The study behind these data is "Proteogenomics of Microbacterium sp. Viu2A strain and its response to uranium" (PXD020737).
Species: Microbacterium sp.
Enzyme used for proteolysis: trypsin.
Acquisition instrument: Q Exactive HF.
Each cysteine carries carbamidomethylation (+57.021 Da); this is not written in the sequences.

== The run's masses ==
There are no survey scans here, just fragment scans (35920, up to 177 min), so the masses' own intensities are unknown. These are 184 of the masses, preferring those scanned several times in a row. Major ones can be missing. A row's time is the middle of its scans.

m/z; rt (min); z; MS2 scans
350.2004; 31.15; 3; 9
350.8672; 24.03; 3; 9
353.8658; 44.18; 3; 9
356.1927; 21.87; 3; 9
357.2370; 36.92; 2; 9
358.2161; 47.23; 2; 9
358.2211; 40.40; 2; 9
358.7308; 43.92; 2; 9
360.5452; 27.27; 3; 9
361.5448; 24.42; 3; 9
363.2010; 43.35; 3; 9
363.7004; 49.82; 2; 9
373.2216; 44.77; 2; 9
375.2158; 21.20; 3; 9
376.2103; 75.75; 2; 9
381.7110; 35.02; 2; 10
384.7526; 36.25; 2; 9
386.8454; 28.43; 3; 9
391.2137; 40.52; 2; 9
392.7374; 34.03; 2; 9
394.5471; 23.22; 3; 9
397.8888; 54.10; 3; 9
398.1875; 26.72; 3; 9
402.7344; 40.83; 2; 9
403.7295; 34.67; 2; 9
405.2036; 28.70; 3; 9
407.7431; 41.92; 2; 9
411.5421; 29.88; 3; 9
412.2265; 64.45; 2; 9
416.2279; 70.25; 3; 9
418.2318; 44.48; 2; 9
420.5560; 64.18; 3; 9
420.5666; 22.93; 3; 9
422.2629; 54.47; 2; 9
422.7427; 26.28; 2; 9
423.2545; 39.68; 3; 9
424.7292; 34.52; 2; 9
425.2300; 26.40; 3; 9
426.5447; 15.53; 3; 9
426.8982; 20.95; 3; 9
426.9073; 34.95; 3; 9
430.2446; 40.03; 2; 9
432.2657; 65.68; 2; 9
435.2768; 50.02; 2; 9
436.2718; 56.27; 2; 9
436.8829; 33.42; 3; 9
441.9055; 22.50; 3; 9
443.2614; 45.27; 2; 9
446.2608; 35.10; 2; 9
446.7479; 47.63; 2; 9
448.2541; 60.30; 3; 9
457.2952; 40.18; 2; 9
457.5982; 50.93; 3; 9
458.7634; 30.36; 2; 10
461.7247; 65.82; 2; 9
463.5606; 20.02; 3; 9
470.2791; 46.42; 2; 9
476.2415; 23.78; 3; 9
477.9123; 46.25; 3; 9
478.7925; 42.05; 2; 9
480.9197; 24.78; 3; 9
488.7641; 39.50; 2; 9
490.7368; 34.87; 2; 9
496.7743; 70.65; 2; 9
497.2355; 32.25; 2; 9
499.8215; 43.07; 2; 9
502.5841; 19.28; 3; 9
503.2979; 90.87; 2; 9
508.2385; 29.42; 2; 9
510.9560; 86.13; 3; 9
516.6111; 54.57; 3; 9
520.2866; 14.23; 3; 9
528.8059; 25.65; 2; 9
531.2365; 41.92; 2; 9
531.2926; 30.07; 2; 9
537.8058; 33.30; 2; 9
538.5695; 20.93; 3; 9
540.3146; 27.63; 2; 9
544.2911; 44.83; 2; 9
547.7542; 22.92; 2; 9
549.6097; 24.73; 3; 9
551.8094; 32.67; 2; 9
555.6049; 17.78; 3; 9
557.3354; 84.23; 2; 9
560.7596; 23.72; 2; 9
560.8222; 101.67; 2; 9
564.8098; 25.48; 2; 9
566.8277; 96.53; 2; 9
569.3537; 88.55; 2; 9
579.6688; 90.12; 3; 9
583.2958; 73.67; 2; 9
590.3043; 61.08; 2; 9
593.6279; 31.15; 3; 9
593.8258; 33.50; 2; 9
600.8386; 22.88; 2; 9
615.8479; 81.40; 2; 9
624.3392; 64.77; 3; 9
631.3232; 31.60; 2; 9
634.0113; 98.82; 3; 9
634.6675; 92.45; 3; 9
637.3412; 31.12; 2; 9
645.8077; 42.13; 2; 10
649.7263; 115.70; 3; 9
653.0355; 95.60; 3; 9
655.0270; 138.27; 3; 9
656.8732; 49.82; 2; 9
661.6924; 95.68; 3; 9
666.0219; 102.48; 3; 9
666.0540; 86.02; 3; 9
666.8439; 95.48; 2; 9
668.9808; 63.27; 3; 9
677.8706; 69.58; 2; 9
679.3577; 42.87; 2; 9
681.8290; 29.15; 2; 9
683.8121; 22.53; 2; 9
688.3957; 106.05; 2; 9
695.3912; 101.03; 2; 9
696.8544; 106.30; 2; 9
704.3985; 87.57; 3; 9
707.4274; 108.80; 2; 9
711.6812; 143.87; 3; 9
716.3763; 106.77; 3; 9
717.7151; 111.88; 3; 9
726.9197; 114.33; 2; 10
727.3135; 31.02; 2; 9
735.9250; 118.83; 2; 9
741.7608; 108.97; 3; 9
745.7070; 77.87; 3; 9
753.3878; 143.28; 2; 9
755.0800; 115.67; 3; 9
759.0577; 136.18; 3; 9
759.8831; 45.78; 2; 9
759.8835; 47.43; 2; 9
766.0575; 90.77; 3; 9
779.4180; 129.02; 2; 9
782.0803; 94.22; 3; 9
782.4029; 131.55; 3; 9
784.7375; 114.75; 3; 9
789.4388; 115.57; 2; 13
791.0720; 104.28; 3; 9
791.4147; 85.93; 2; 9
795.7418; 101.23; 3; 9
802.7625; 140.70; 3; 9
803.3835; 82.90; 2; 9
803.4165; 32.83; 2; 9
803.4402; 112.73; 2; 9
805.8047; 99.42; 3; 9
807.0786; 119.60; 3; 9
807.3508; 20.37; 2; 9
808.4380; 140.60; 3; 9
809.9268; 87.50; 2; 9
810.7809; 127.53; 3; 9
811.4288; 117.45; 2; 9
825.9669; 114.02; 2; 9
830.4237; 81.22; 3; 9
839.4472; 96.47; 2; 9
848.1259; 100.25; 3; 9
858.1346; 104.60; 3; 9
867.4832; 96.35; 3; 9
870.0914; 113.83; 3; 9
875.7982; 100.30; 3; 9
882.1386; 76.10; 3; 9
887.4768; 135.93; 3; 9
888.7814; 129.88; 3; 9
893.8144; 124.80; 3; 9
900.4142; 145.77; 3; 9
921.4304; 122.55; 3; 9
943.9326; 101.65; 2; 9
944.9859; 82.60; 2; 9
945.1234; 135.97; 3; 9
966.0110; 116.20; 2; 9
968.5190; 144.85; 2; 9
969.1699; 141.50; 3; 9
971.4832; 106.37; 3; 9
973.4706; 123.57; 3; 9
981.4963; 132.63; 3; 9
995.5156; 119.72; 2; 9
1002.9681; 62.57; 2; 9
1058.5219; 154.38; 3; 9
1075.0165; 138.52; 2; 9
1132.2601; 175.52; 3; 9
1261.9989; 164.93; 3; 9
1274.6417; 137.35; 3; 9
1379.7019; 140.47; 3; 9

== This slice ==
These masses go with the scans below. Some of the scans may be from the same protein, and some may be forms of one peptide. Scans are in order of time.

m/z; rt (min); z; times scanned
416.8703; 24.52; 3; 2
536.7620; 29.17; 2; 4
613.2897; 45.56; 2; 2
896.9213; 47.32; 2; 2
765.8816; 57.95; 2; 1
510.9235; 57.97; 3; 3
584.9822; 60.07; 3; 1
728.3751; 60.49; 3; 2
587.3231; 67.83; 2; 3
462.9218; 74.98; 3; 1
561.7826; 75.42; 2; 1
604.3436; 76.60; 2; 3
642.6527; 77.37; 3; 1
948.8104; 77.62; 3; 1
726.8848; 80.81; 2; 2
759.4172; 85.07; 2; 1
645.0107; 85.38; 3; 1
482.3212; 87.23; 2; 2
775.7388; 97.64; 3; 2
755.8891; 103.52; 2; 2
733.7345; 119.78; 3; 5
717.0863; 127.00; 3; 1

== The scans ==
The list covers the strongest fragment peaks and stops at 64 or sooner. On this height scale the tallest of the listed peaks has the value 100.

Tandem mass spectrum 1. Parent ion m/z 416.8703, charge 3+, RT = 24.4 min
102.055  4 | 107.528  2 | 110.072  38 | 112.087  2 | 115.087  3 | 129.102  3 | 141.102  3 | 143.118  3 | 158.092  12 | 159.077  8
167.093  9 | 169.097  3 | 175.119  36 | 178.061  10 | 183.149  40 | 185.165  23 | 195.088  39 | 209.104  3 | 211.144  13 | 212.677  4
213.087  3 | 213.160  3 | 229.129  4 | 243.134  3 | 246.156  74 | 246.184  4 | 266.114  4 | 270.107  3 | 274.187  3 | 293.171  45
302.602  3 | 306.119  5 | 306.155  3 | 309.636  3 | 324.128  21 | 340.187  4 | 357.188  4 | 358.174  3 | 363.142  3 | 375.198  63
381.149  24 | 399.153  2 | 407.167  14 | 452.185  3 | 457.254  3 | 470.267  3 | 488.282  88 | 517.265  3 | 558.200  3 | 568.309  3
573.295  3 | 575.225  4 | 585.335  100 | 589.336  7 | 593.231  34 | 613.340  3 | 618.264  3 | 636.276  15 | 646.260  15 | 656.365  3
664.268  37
Call: GHEGPDAPLEAR
Probability: 0.99
Alternative assignments: none
From: Exodeoxyribonuclease III (PWF71_15720, A0AAJ5VAL3, Microbacterium maritypicum)
Explained peaks:
| m/z | ion |
|---|---|
| 175.12 | y1 |
| 246.16 | y2 |
| 375.20 | y3 |
| 488.28 | y4 |
| 585.34 | y5 |
| 293.17 | y5 2+ |
| 195.09 | b2 |
| 324.13 | b3 |
| 381.15 | b4 |
| 593.23 | b6 |
| 664.27 | b7 |
| 158.09 | y1-NH3 |
| 229.13 | y2-NH3 |
| 357.19 | y3-H2O |
| 358.17 | y3-NH3 |
| 470.27 | y4-H2O |
| 568.31 | y5-NH3 |
| 306.12 | b3-H2O |
| 363.14 | b4-H2O |
| 575.23 | b6-H2O |
| 646.26 | b7-H2O |
| 167.09 | a2 |
| 636.28 | a7 |
| 141.10 | internal AP-CO |
| 169.10 | internal AP |
| 183.15 | internal PL-CO |
| 211.14 | internal PL |
| 213.09 | internal PD |
| 243.13 | internal LE |
| 270.11 | internal GPD |
| 340.19 | internal PLE |
| 399.15 | internal EGPD |
| 102.06 | imm E |
| 110.07 | imm H |
| 112.09 | imm R-NH3 |

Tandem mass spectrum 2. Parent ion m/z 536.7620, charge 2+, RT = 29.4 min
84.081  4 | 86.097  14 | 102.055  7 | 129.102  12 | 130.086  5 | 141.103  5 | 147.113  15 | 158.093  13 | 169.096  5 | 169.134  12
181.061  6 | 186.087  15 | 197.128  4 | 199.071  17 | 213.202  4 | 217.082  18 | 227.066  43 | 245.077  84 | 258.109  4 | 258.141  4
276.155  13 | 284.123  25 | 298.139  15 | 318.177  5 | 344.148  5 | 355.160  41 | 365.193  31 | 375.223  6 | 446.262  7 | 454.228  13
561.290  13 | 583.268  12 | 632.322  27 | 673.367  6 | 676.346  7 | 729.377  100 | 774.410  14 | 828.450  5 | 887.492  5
Call: EDVPADAVEK
Probability: 0.99
Alternative assignments: none
From: Translation elongation factor Ts (tsf, A0ACD4B1G6, Microbacterium maritypicum)
Explained peaks:
| m/z | ion |
|---|---|
| 147.11 | y1 |
| 276.16 | y2 |
| 375.22 | y3 |
| 446.26 | y4 |
| 561.29 | y5 |
| 632.32 | y6 |
| 729.38 | y7 |
| 365.19 | y7 2+ |
| 828.45 | y8 |
| 245.08 | b2 |
| 344.15 | b3 |
| 129.10 | y1-H2O |
| 130.09 | y1-NH3 |
| 258.14 | y2-H2O |
| 227.07 | b2-H2O |
| 102.06 | a1 |
| 217.08 | a2 |
| 141.10 | internal PA-CO |
| 169.10 | internal PA |
| 169.13 | internal VP-CO |
| 197.13 | internal VP |
| 258.11 | internal ADA |
| 284.12 | internal PAD |
| 355.16 | internal PADA |
| 454.23 | internal PADAV |
| 583.27 | internal PADAVE |
| 84.08 | imm K-NH3 |
Likely interfering peptide: NALTGQGIGGGK/2 at m/z 536.79, with b2 186.09, y4 318.18, y8 673.37, y9 774.41, y10 887.49

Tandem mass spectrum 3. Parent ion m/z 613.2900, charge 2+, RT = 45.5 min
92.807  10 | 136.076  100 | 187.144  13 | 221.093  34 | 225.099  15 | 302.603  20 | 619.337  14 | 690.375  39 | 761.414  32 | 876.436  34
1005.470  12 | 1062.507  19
Call: YGEDAATELTR
Probability: 0.99
Alternative assignments: none
From: Fucose isomerase (PWF71_15920, A0AAJ5VAQ9, Microbacterium maritypicum)
Explained peaks:
| m/z | ion |
|---|---|
| 619.34 | y5 |
| 690.38 | y6 |
| 761.41 | y7 |
| 876.44 | y8 |
| 1005.47 | y9 |
| 1062.51 | y10 |
| 221.09 | b2 |
| 136.08 | imm Y |

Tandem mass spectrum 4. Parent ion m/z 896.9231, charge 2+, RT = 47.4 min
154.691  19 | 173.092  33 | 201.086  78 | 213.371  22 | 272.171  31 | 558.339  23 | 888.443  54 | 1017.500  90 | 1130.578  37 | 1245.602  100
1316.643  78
Call: AEEFADLESQDTGKPR
Probability: 0.99
Alternative assignments: none
From: Gamma-aminobutyraldehyde dehydrogenase (betB, A0A4Y4B6E3, Microbacterium maritypicum)
Explained peaks:
| m/z | ion |
|---|---|
| 272.17 | y2 |
| 558.34 | y5 |
| 888.44 | y8 |
| 1017.50 | y9 |
| 1130.58 | y10 |
| 1245.60 | y11 |
| 1316.64 | y12 |
| 201.09 | b2 |
| 173.09 | a2 |

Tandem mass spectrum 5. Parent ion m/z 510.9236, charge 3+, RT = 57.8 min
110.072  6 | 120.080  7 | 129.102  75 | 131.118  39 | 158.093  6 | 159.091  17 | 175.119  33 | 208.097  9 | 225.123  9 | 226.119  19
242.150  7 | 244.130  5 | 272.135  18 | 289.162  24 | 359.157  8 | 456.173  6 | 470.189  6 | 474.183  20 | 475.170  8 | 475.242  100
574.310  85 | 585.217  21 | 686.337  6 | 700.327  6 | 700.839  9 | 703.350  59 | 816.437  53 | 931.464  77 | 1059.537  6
Call: IQDDKDLEVWNR
Probability: 0.99
Alternative assignments: none
From: Class 1b ribonucleoside-diphosphate reductase subunit beta (nrdF, A0ACD4B3N1, Microbacterium maritypicum)
Explained peaks:
| m/z | ion |
|---|---|
| 175.12 | y1 |
| 289.16 | y2 |
| 475.24 | y3 |
| 574.31 | y4 |
| 703.35 | y5 |
| 816.44 | y6 |
| 931.46 | y7 |
| 242.15 | b2 |
| 158.09 | y1-NH3 |
| 272.14 | y2-NH3 |
| 700.33 | y11-H2O 2+ |
| 225.12 | b2-NH3 |
| 244.13 | internal DK |
| 359.16 | internal DDK |
| 474.18 | internal DDKD |
| 159.09 | imm W |

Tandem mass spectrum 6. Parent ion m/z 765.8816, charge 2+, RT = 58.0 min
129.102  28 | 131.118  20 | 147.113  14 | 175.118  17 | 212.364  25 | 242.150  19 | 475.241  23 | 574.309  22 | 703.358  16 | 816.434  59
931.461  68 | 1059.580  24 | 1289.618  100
Same neutral mass as scan 5, at another charge and at about the same time. Recurring here: scan 5's b2, y1, y3, y4, y5, y6 and y7.
Call: IQDDKDLEVWNR
Probability: 0.99
Alternative assignments: none
From: Class 1b ribonucleoside-diphosphate reductase subunit beta (nrdF, A0ACD4B3N1, Microbacterium maritypicum)
Explained peaks:
| m/z | ion |
|---|---|
| 175.12 | y1 |
| 475.24 | y3 |
| 574.31 | y4 |
| 703.36 | y5 |
| 816.43 | y6 |
| 931.46 | y7 |
| 1289.62 | y10 |
| 242.15 | b2 |

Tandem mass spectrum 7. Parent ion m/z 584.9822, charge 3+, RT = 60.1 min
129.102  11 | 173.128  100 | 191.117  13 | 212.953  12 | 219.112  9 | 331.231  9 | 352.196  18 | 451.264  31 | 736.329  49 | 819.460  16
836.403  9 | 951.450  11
Call: ITHVPTGIVVSMQNEK
Probability: 0.90
Alternative assignments: none
From: Peptide chain release factor 1 (prfA, A0ACD4B258, Microbacterium maritypicum)
Explained peaks:
| m/z | ion |
|---|---|
| 736.33 | y6 |
| 352.20 | b3 |
| 451.26 | b4 |
| 819.46 | b8 |
| 129.10 | y1-H2O |

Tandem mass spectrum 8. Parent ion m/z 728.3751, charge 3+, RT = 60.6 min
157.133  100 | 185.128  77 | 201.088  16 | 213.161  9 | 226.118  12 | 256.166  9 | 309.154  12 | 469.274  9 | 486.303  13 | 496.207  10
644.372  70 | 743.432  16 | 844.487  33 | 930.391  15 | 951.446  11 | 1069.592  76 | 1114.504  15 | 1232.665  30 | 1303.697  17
Call: ALAEATDAHAYPQTVGTPTLR
Probability: 0.90
Alternative assignments: none
From: Aminotransferase (dapC, A0AAJ5V954, Microbacterium maritypicum)
Explained peaks:
| m/z | ion |
|---|---|
| 486.30 | y4 |
| 644.37 | y6 |
| 743.43 | y7 |
| 844.49 | y8 |
| 1069.59 | y10 |
| 1232.67 | y11 |
| 1303.70 | y12 |
| 185.13 | b2 |
| 256.17 | b3 |
| 951.45 | b10 |
| 1114.50 | b11 |
| 469.27 | y4-NH3 |
| 157.13 | a2 |
| 201.09 | internal AE |
| 226.12 | internal PQ |

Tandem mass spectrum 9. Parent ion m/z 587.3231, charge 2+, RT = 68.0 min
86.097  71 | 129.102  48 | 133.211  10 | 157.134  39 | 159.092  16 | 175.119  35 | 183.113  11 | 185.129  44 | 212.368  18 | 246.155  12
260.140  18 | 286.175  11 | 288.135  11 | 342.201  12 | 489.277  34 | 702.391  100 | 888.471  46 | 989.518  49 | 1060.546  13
Call: LATWNVNSIR
Probability: 0.99
Alternative assignments: none
From: Exodeoxyribonuclease III (PWF71_15720, A0AAJ5VAL3, Microbacterium maritypicum)
Explained peaks:
| m/z | ion |
|---|---|
| 175.12 | y1 |
| 489.28 | y4 |
| 702.39 | y6 |
| 888.47 | y7 |
| 989.52 | y8 |
| 1060.55 | y9 |
| 185.13 | b2 |
| 286.18 | b3 |
| 157.13 | a2 |
| 260.14 | internal TW-CO |
| 288.14 | internal TW |
| 86.10 | imm L/I |
| 159.09 | imm W |

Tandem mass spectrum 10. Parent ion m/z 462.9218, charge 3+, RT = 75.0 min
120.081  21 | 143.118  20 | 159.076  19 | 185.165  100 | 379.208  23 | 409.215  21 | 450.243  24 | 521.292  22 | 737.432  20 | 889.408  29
Call: DALRPALEAAGFR
Probability: 0.90
Alternative assignments: none
From: Aminotransferase (dapC, A0AAJ5V954, Microbacterium maritypicum)
Explained peaks:
| m/z | ion |
|---|---|
| 379.21 | y3 |
| 450.24 | y4 |
| 521.29 | y5 |
| 737.43 | b7 |
| 409.22 | y8-NH3 2+ |
| 159.08 | a2 |
| 120.08 | imm F |

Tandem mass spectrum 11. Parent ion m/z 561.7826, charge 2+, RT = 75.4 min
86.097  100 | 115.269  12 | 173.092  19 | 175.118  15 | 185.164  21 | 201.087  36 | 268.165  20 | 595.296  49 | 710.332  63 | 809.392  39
Call: EAIVDWYAR
Probability: 0.99
Alternative assignments: none
From: Aminotransferase (dapC, A0AAJ5V954, Microbacterium maritypicum)
Explained peaks:
| m/z | ion |
|---|---|
| 175.12 | y1 |
| 595.30 | y4 |
| 710.33 | y5 |
| 809.39 | y6 |
| 201.09 | b2 |
| 173.09 | a2 |
| 86.10 | imm L/I |

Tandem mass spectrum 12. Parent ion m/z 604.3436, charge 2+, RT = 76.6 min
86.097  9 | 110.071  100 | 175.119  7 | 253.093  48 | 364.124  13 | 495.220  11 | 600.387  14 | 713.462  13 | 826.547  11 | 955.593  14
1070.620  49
Call: HDELIAALVAR
Probability: 0.99
Alternative assignments: none
From: Gamma-aminobutyraldehyde dehydrogenase (betB, A0A4Y4B6E3, Microbacterium maritypicum)
Explained peaks:
| m/z | ion |
|---|---|
| 175.12 | y1 |
| 600.39 | y6 |
| 713.46 | y7 |
| 826.55 | y8 |
| 955.59 | y9 |
| 1070.62 | y10 |
| 253.09 | b2 |
| 495.22 | b4 |
| 364.12 | b3-H2O |
| 86.10 | imm L/I |
| 110.07 | imm H |

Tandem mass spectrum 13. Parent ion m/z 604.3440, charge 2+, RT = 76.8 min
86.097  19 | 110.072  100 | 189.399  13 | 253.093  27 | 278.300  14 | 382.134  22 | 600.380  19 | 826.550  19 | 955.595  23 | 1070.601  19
The same precursor as scan 12 and at about the same time. Recurring here: that scan's b2, y6, y8, y9 and y10.
Call: HDELIAALVAR
Probability: 0.90
Alternative assignments: none
From: Gamma-aminobutyraldehyde dehydrogenase (betB, A0A4Y4B6E3, Microbacterium maritypicum)
Explained peaks:
| m/z | ion |
|---|---|
| 600.38 | y6 |
| 826.55 | y8 |
| 955.60 | y9 |
| 1070.60 | y10 |
| 253.09 | b2 |
| 382.13 | b3 |
| 86.10 | imm L/I |
| 110.07 | imm H |

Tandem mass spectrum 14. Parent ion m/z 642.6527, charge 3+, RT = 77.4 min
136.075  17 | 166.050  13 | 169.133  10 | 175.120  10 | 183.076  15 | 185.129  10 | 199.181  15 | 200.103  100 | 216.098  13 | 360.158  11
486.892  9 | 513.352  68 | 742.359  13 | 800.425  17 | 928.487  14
Call: AQIIMDYYQGDDPLKR
Probability: 0.90
Alternative assignments: none
From: Class 1b ribonucleoside-diphosphate reductase subunit beta (nrdF, A0ACD4B3N1, Microbacterium maritypicum)
Explained peaks:
| m/z | ion |
|---|---|
| 175.12 | y1 |
| 513.35 | y4 |
| 800.43 | y7 |
| 928.49 | y8 |
| 200.10 | b2 |
| 183.08 | b2-NH3 |
| 360.16 | internal IMD |
| 136.08 | imm Y |

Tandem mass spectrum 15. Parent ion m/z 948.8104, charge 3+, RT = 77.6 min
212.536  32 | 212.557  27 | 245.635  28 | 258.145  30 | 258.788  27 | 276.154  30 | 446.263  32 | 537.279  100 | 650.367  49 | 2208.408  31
Call: SIAQHISFANPSYLSREDVPADAVEK
Probability: 0.60
Alternative assignments: none
From: Translation elongation factor Ts (tsf, A0ACD4B1G6, Microbacterium maritypicum), if the peptide is right
Explained peaks:
| m/z | ion |
|---|---|
| 276.15 | y2 |
| 446.26 | y4 |
| 537.28 | b5 |
| 650.37 | b6 |
| 258.15 | y2-H2O |

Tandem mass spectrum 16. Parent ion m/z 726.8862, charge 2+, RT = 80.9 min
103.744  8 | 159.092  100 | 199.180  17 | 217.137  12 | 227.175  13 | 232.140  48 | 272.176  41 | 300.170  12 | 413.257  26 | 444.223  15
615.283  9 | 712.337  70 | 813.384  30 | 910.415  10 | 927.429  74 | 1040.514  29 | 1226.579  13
Call: LIWINTPGNPDGR
Probability: 0.99
Alternative assignments: none
From: Aminotransferase (dapC, A0AAJ5V954, Microbacterium maritypicum)
Explained peaks:
| m/z | ion |
|---|---|
| 232.14 | y2 |
| 444.22 | y4 |
| 615.28 | y6 |
| 712.34 | y7 |
| 813.38 | y8 |
| 927.43 | y9 |
| 1040.51 | y10 |
| 1226.58 | y11 |
| 227.18 | b2 |
| 413.26 | b3 |
| 199.18 | a2 |
| 272.18 | internal IW-CO |
| 300.17 | internal IW |
| 159.09 | imm W |

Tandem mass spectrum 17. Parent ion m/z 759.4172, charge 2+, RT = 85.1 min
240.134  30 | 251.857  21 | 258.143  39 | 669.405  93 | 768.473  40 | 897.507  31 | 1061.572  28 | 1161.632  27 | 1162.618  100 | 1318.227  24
Call: GSIVTYEVPGAGVLR
Probability: 0.90
Alternative assignments: none
From: Glycosyltransferase family 4 protein (NMQ05_11435, A0ACD4B235, Microbacterium maritypicum)
Explained peaks:
| m/z | ion |
|---|---|
| 669.41 | y7 |
| 768.47 | y8 |
| 897.51 | y9 |
| 1161.63 | y11 |
| 258.14 | b3 |
| 240.13 | b3-H2O |

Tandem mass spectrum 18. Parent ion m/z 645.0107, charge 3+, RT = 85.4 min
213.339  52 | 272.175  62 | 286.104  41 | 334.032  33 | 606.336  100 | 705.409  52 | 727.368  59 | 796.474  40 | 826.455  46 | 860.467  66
Call: RADEVVGVSESVVGFVQR
Probability: 0.60
Alternative assignments: none
From: Glycosyltransferase family 4 protein (NMQ05_11435, A0ACD4B235, Microbacterium maritypicum), if the peptide is right
Explained peaks:
| m/z | ion |
|---|---|
| 606.34 | y5 |
| 705.41 | y6 |
| 727.37 | b7 |
| 826.46 | b8 |

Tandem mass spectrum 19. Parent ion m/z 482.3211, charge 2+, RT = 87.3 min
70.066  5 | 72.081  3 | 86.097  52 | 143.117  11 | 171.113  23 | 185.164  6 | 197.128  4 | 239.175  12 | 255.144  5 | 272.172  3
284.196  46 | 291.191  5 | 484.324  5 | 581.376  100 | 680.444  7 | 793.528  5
Call: GLLVPVLPR
Probability: 0.99
Alternative assignments: none
From: Dihydrolipoamide acetyltransferase component of pyruvate dehydrogenase complex (F6W70_14760, A0AAD3ZYM6, Microbacterium maritypicum)
Explained peaks:
| m/z | ion |
|---|---|
| 272.17 | y2 |
| 484.32 | y4 |
| 581.38 | y5 |
| 291.19 | y5 2+ |
| 680.44 | y6 |
| 793.53 | y7 |
| 171.11 | b2 |
| 284.20 | b3 |
| 255.14 | y2-NH3 |
| 143.12 | a2 |
| 197.13 | internal VP |
| 70.07 | imm P |
| 72.08 | imm V |
| 86.10 | imm L/I |

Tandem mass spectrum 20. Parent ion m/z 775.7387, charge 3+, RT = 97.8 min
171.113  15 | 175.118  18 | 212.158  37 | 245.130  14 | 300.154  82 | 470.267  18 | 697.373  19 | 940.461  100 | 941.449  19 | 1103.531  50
Call: LADLGILAGPGPFYGADSAQHVR
Probability: 0.90
Alternative assignments: none
From: Aminotransferase (dapC, A0AAJ5V954, Microbacterium maritypicum)
Explained peaks:
| m/z | ion |
|---|---|
| 175.12 | y1 |
| 697.37 | y6 |
| 940.46 | y9 |
| 1103.53 | y10 |
| 300.15 | b3 |
| 470.27 | b5 |
| 171.11 | internal LG |
| 245.13 | internal PF |

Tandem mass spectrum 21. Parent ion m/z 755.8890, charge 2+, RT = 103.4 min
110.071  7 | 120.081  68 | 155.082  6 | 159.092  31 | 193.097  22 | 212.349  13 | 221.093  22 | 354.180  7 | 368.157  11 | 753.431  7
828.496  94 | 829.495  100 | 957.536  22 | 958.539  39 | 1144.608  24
Call: GYFWEPTIVSGVR
Probability: 0.90
Alternative assignments: none
From: Gamma-aminobutyraldehyde dehydrogenase (betB, A0A4Y4B6E3, Microbacterium maritypicum)
Explained peaks:
| m/z | ion |
|---|---|
| 828.50 | y8 |
| 957.54 | y9 |
| 221.09 | b2 |
| 368.16 | b3 |
| 193.10 | a2 |
| 120.08 | imm F |
| 159.09 | imm W |
| 829.50 | y8 isotope |

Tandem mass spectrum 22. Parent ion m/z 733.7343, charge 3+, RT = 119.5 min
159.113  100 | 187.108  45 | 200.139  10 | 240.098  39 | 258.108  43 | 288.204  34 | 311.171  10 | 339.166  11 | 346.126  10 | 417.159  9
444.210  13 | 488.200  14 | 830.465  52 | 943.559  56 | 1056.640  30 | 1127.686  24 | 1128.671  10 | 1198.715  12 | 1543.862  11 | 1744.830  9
Call: SVEQVISEEAAIIGEKVELR
Probability: 0.90
Alternative assignments: none
From: Translation elongation factor Ts (tsf, A0ACD4B1G6, Microbacterium maritypicum)
Explained peaks:
| m/z | ion |
|---|---|
| 288.20 | y2 |
| 830.47 | y7 |
| 943.56 | y8 |
| 1056.64 | y9 |
| 1127.69 | y10 |
| 1198.72 | y11 |
| 187.11 | b2 |
| 444.21 | b4 |
| 159.11 | a2 |
| 240.10 | internal EQ-H2O |
| 258.11 | internal EQ |
| 346.13 | internal SEE |
| 417.16 | internal SEEA |

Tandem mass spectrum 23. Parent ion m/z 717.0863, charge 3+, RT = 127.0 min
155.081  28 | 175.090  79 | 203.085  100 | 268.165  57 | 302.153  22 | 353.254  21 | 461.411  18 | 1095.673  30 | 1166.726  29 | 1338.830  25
Call: AMVEPGLITAAALDAVRPLIK
Probability: 0.90
Alternative assignments: none
From: Methionine aminopeptidase (map_1, A0A4Y4B157, Microbacterium maritypicum)
Explained peaks:
| m/z | ion |
|---|---|
| 1166.73 | y11 |
| 203.09 | b2 |
| 302.15 | b3 |
| 175.09 | a2 |
| 155.08 | internal PG |
| 268.17 | internal PGL |

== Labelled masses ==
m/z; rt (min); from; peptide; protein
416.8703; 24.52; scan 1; GHEGPDAPLEAR; Exodeoxyribonuclease III (A0AAJ5VAL3)
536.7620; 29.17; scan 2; EDVPADAVEK; tsf
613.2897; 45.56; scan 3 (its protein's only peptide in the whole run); YGEDAATELTR; Fucose isomerase (A0AAJ5VAQ9) (rests on one peptide)
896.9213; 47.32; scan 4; AEEFADLESQDTGKPR; betB
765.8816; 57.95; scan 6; IQDDKDLEVWNR; nrdF
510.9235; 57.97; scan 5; IQDDKDLEVWNR; nrdF
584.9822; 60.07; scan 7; ITHVPTGIVVSMQNEK; prfA
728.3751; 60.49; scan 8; ALAEATDAHAYPQTVGTPTLR; dapC
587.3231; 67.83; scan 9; LATWNVNSIR; Exodeoxyribonuclease III (A0AAJ5VAL3)
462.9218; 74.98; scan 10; DALRPALEAAGFR; dapC
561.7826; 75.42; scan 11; EAIVDWYAR; dapC
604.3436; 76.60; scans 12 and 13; HDELIAALVAR; betB
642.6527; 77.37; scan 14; AQIIMDYYQGDDPLKR; nrdF
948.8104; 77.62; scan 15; SIAQHISFANPSYLSREDVPADAVEK (uncertain); tsf, if the peptide is right
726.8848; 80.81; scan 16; LIWINTPGNPDGR; dapC
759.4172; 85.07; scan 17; GSIVTYEVPGAGVLR; Glycosyltransferase family 4 protein (A0ACD4B235)
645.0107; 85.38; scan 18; RADEVVGVSESVVGFVQR (uncertain); Glycosyltransferase family 4 protein (A0ACD4B235), if the peptide is right
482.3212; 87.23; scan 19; GLLVPVLPR; Dihydrolipoamide acetyltransferase component of pyruvate dehydrogenase complex (A0AAD3ZYM6)
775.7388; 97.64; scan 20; LADLGILAGPGPFYGADSAQHVR; dapC
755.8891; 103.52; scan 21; GYFWEPTIVSGVR; betB
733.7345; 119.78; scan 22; SVEQVISEEAAIIGEKVELR; tsf
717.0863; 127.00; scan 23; AMVEPGLITAAALDAVRPLIK; Methionine aminopeptidase (A0A4Y4B157)

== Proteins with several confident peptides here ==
- Scans 1 and 9: 2 peptides of Exodeoxyribonuclease III (PWF71_15720, A0AAJ5VAL3, Microbacterium maritypicum). These scans cover residues 3-12 and 89-100 of its 281 residues.
- Scans 2 and 22: 2 peptides of Translation elongation factor Ts (tsf, A0ACD4B1G6, Microbacterium maritypicum). These scans cover residues 120-139 and 196-205 of its 275 residues. Scan 15 may belong here too.
- Scans 4, 12, 13 and 21: 3 peptides of Gamma-aminobutyraldehyde dehydrogenase (betB, A0A4Y4B6E3, Microbacterium maritypicum). These scans cover residues 88-103, 302-312 and 365-377 of its 483 residues.
- Scans 5, 6 and 14: 2 peptides of Class 1b ribonucleoside-diphosphate reductase subunit beta (nrdF, A0ACD4B3N1, Microbacterium maritypicum). These scans cover residues 20-31 and 141-156 of its 325 residues.
- Scans 8, 10, 11, 16 and 20: 5 peptides of Aminotransferase (dapC, A0AAJ5V954, Microbacterium maritypicum). These scans cover residues 47-76, 149-161, 289-301 and 326-348 of its 374 residues.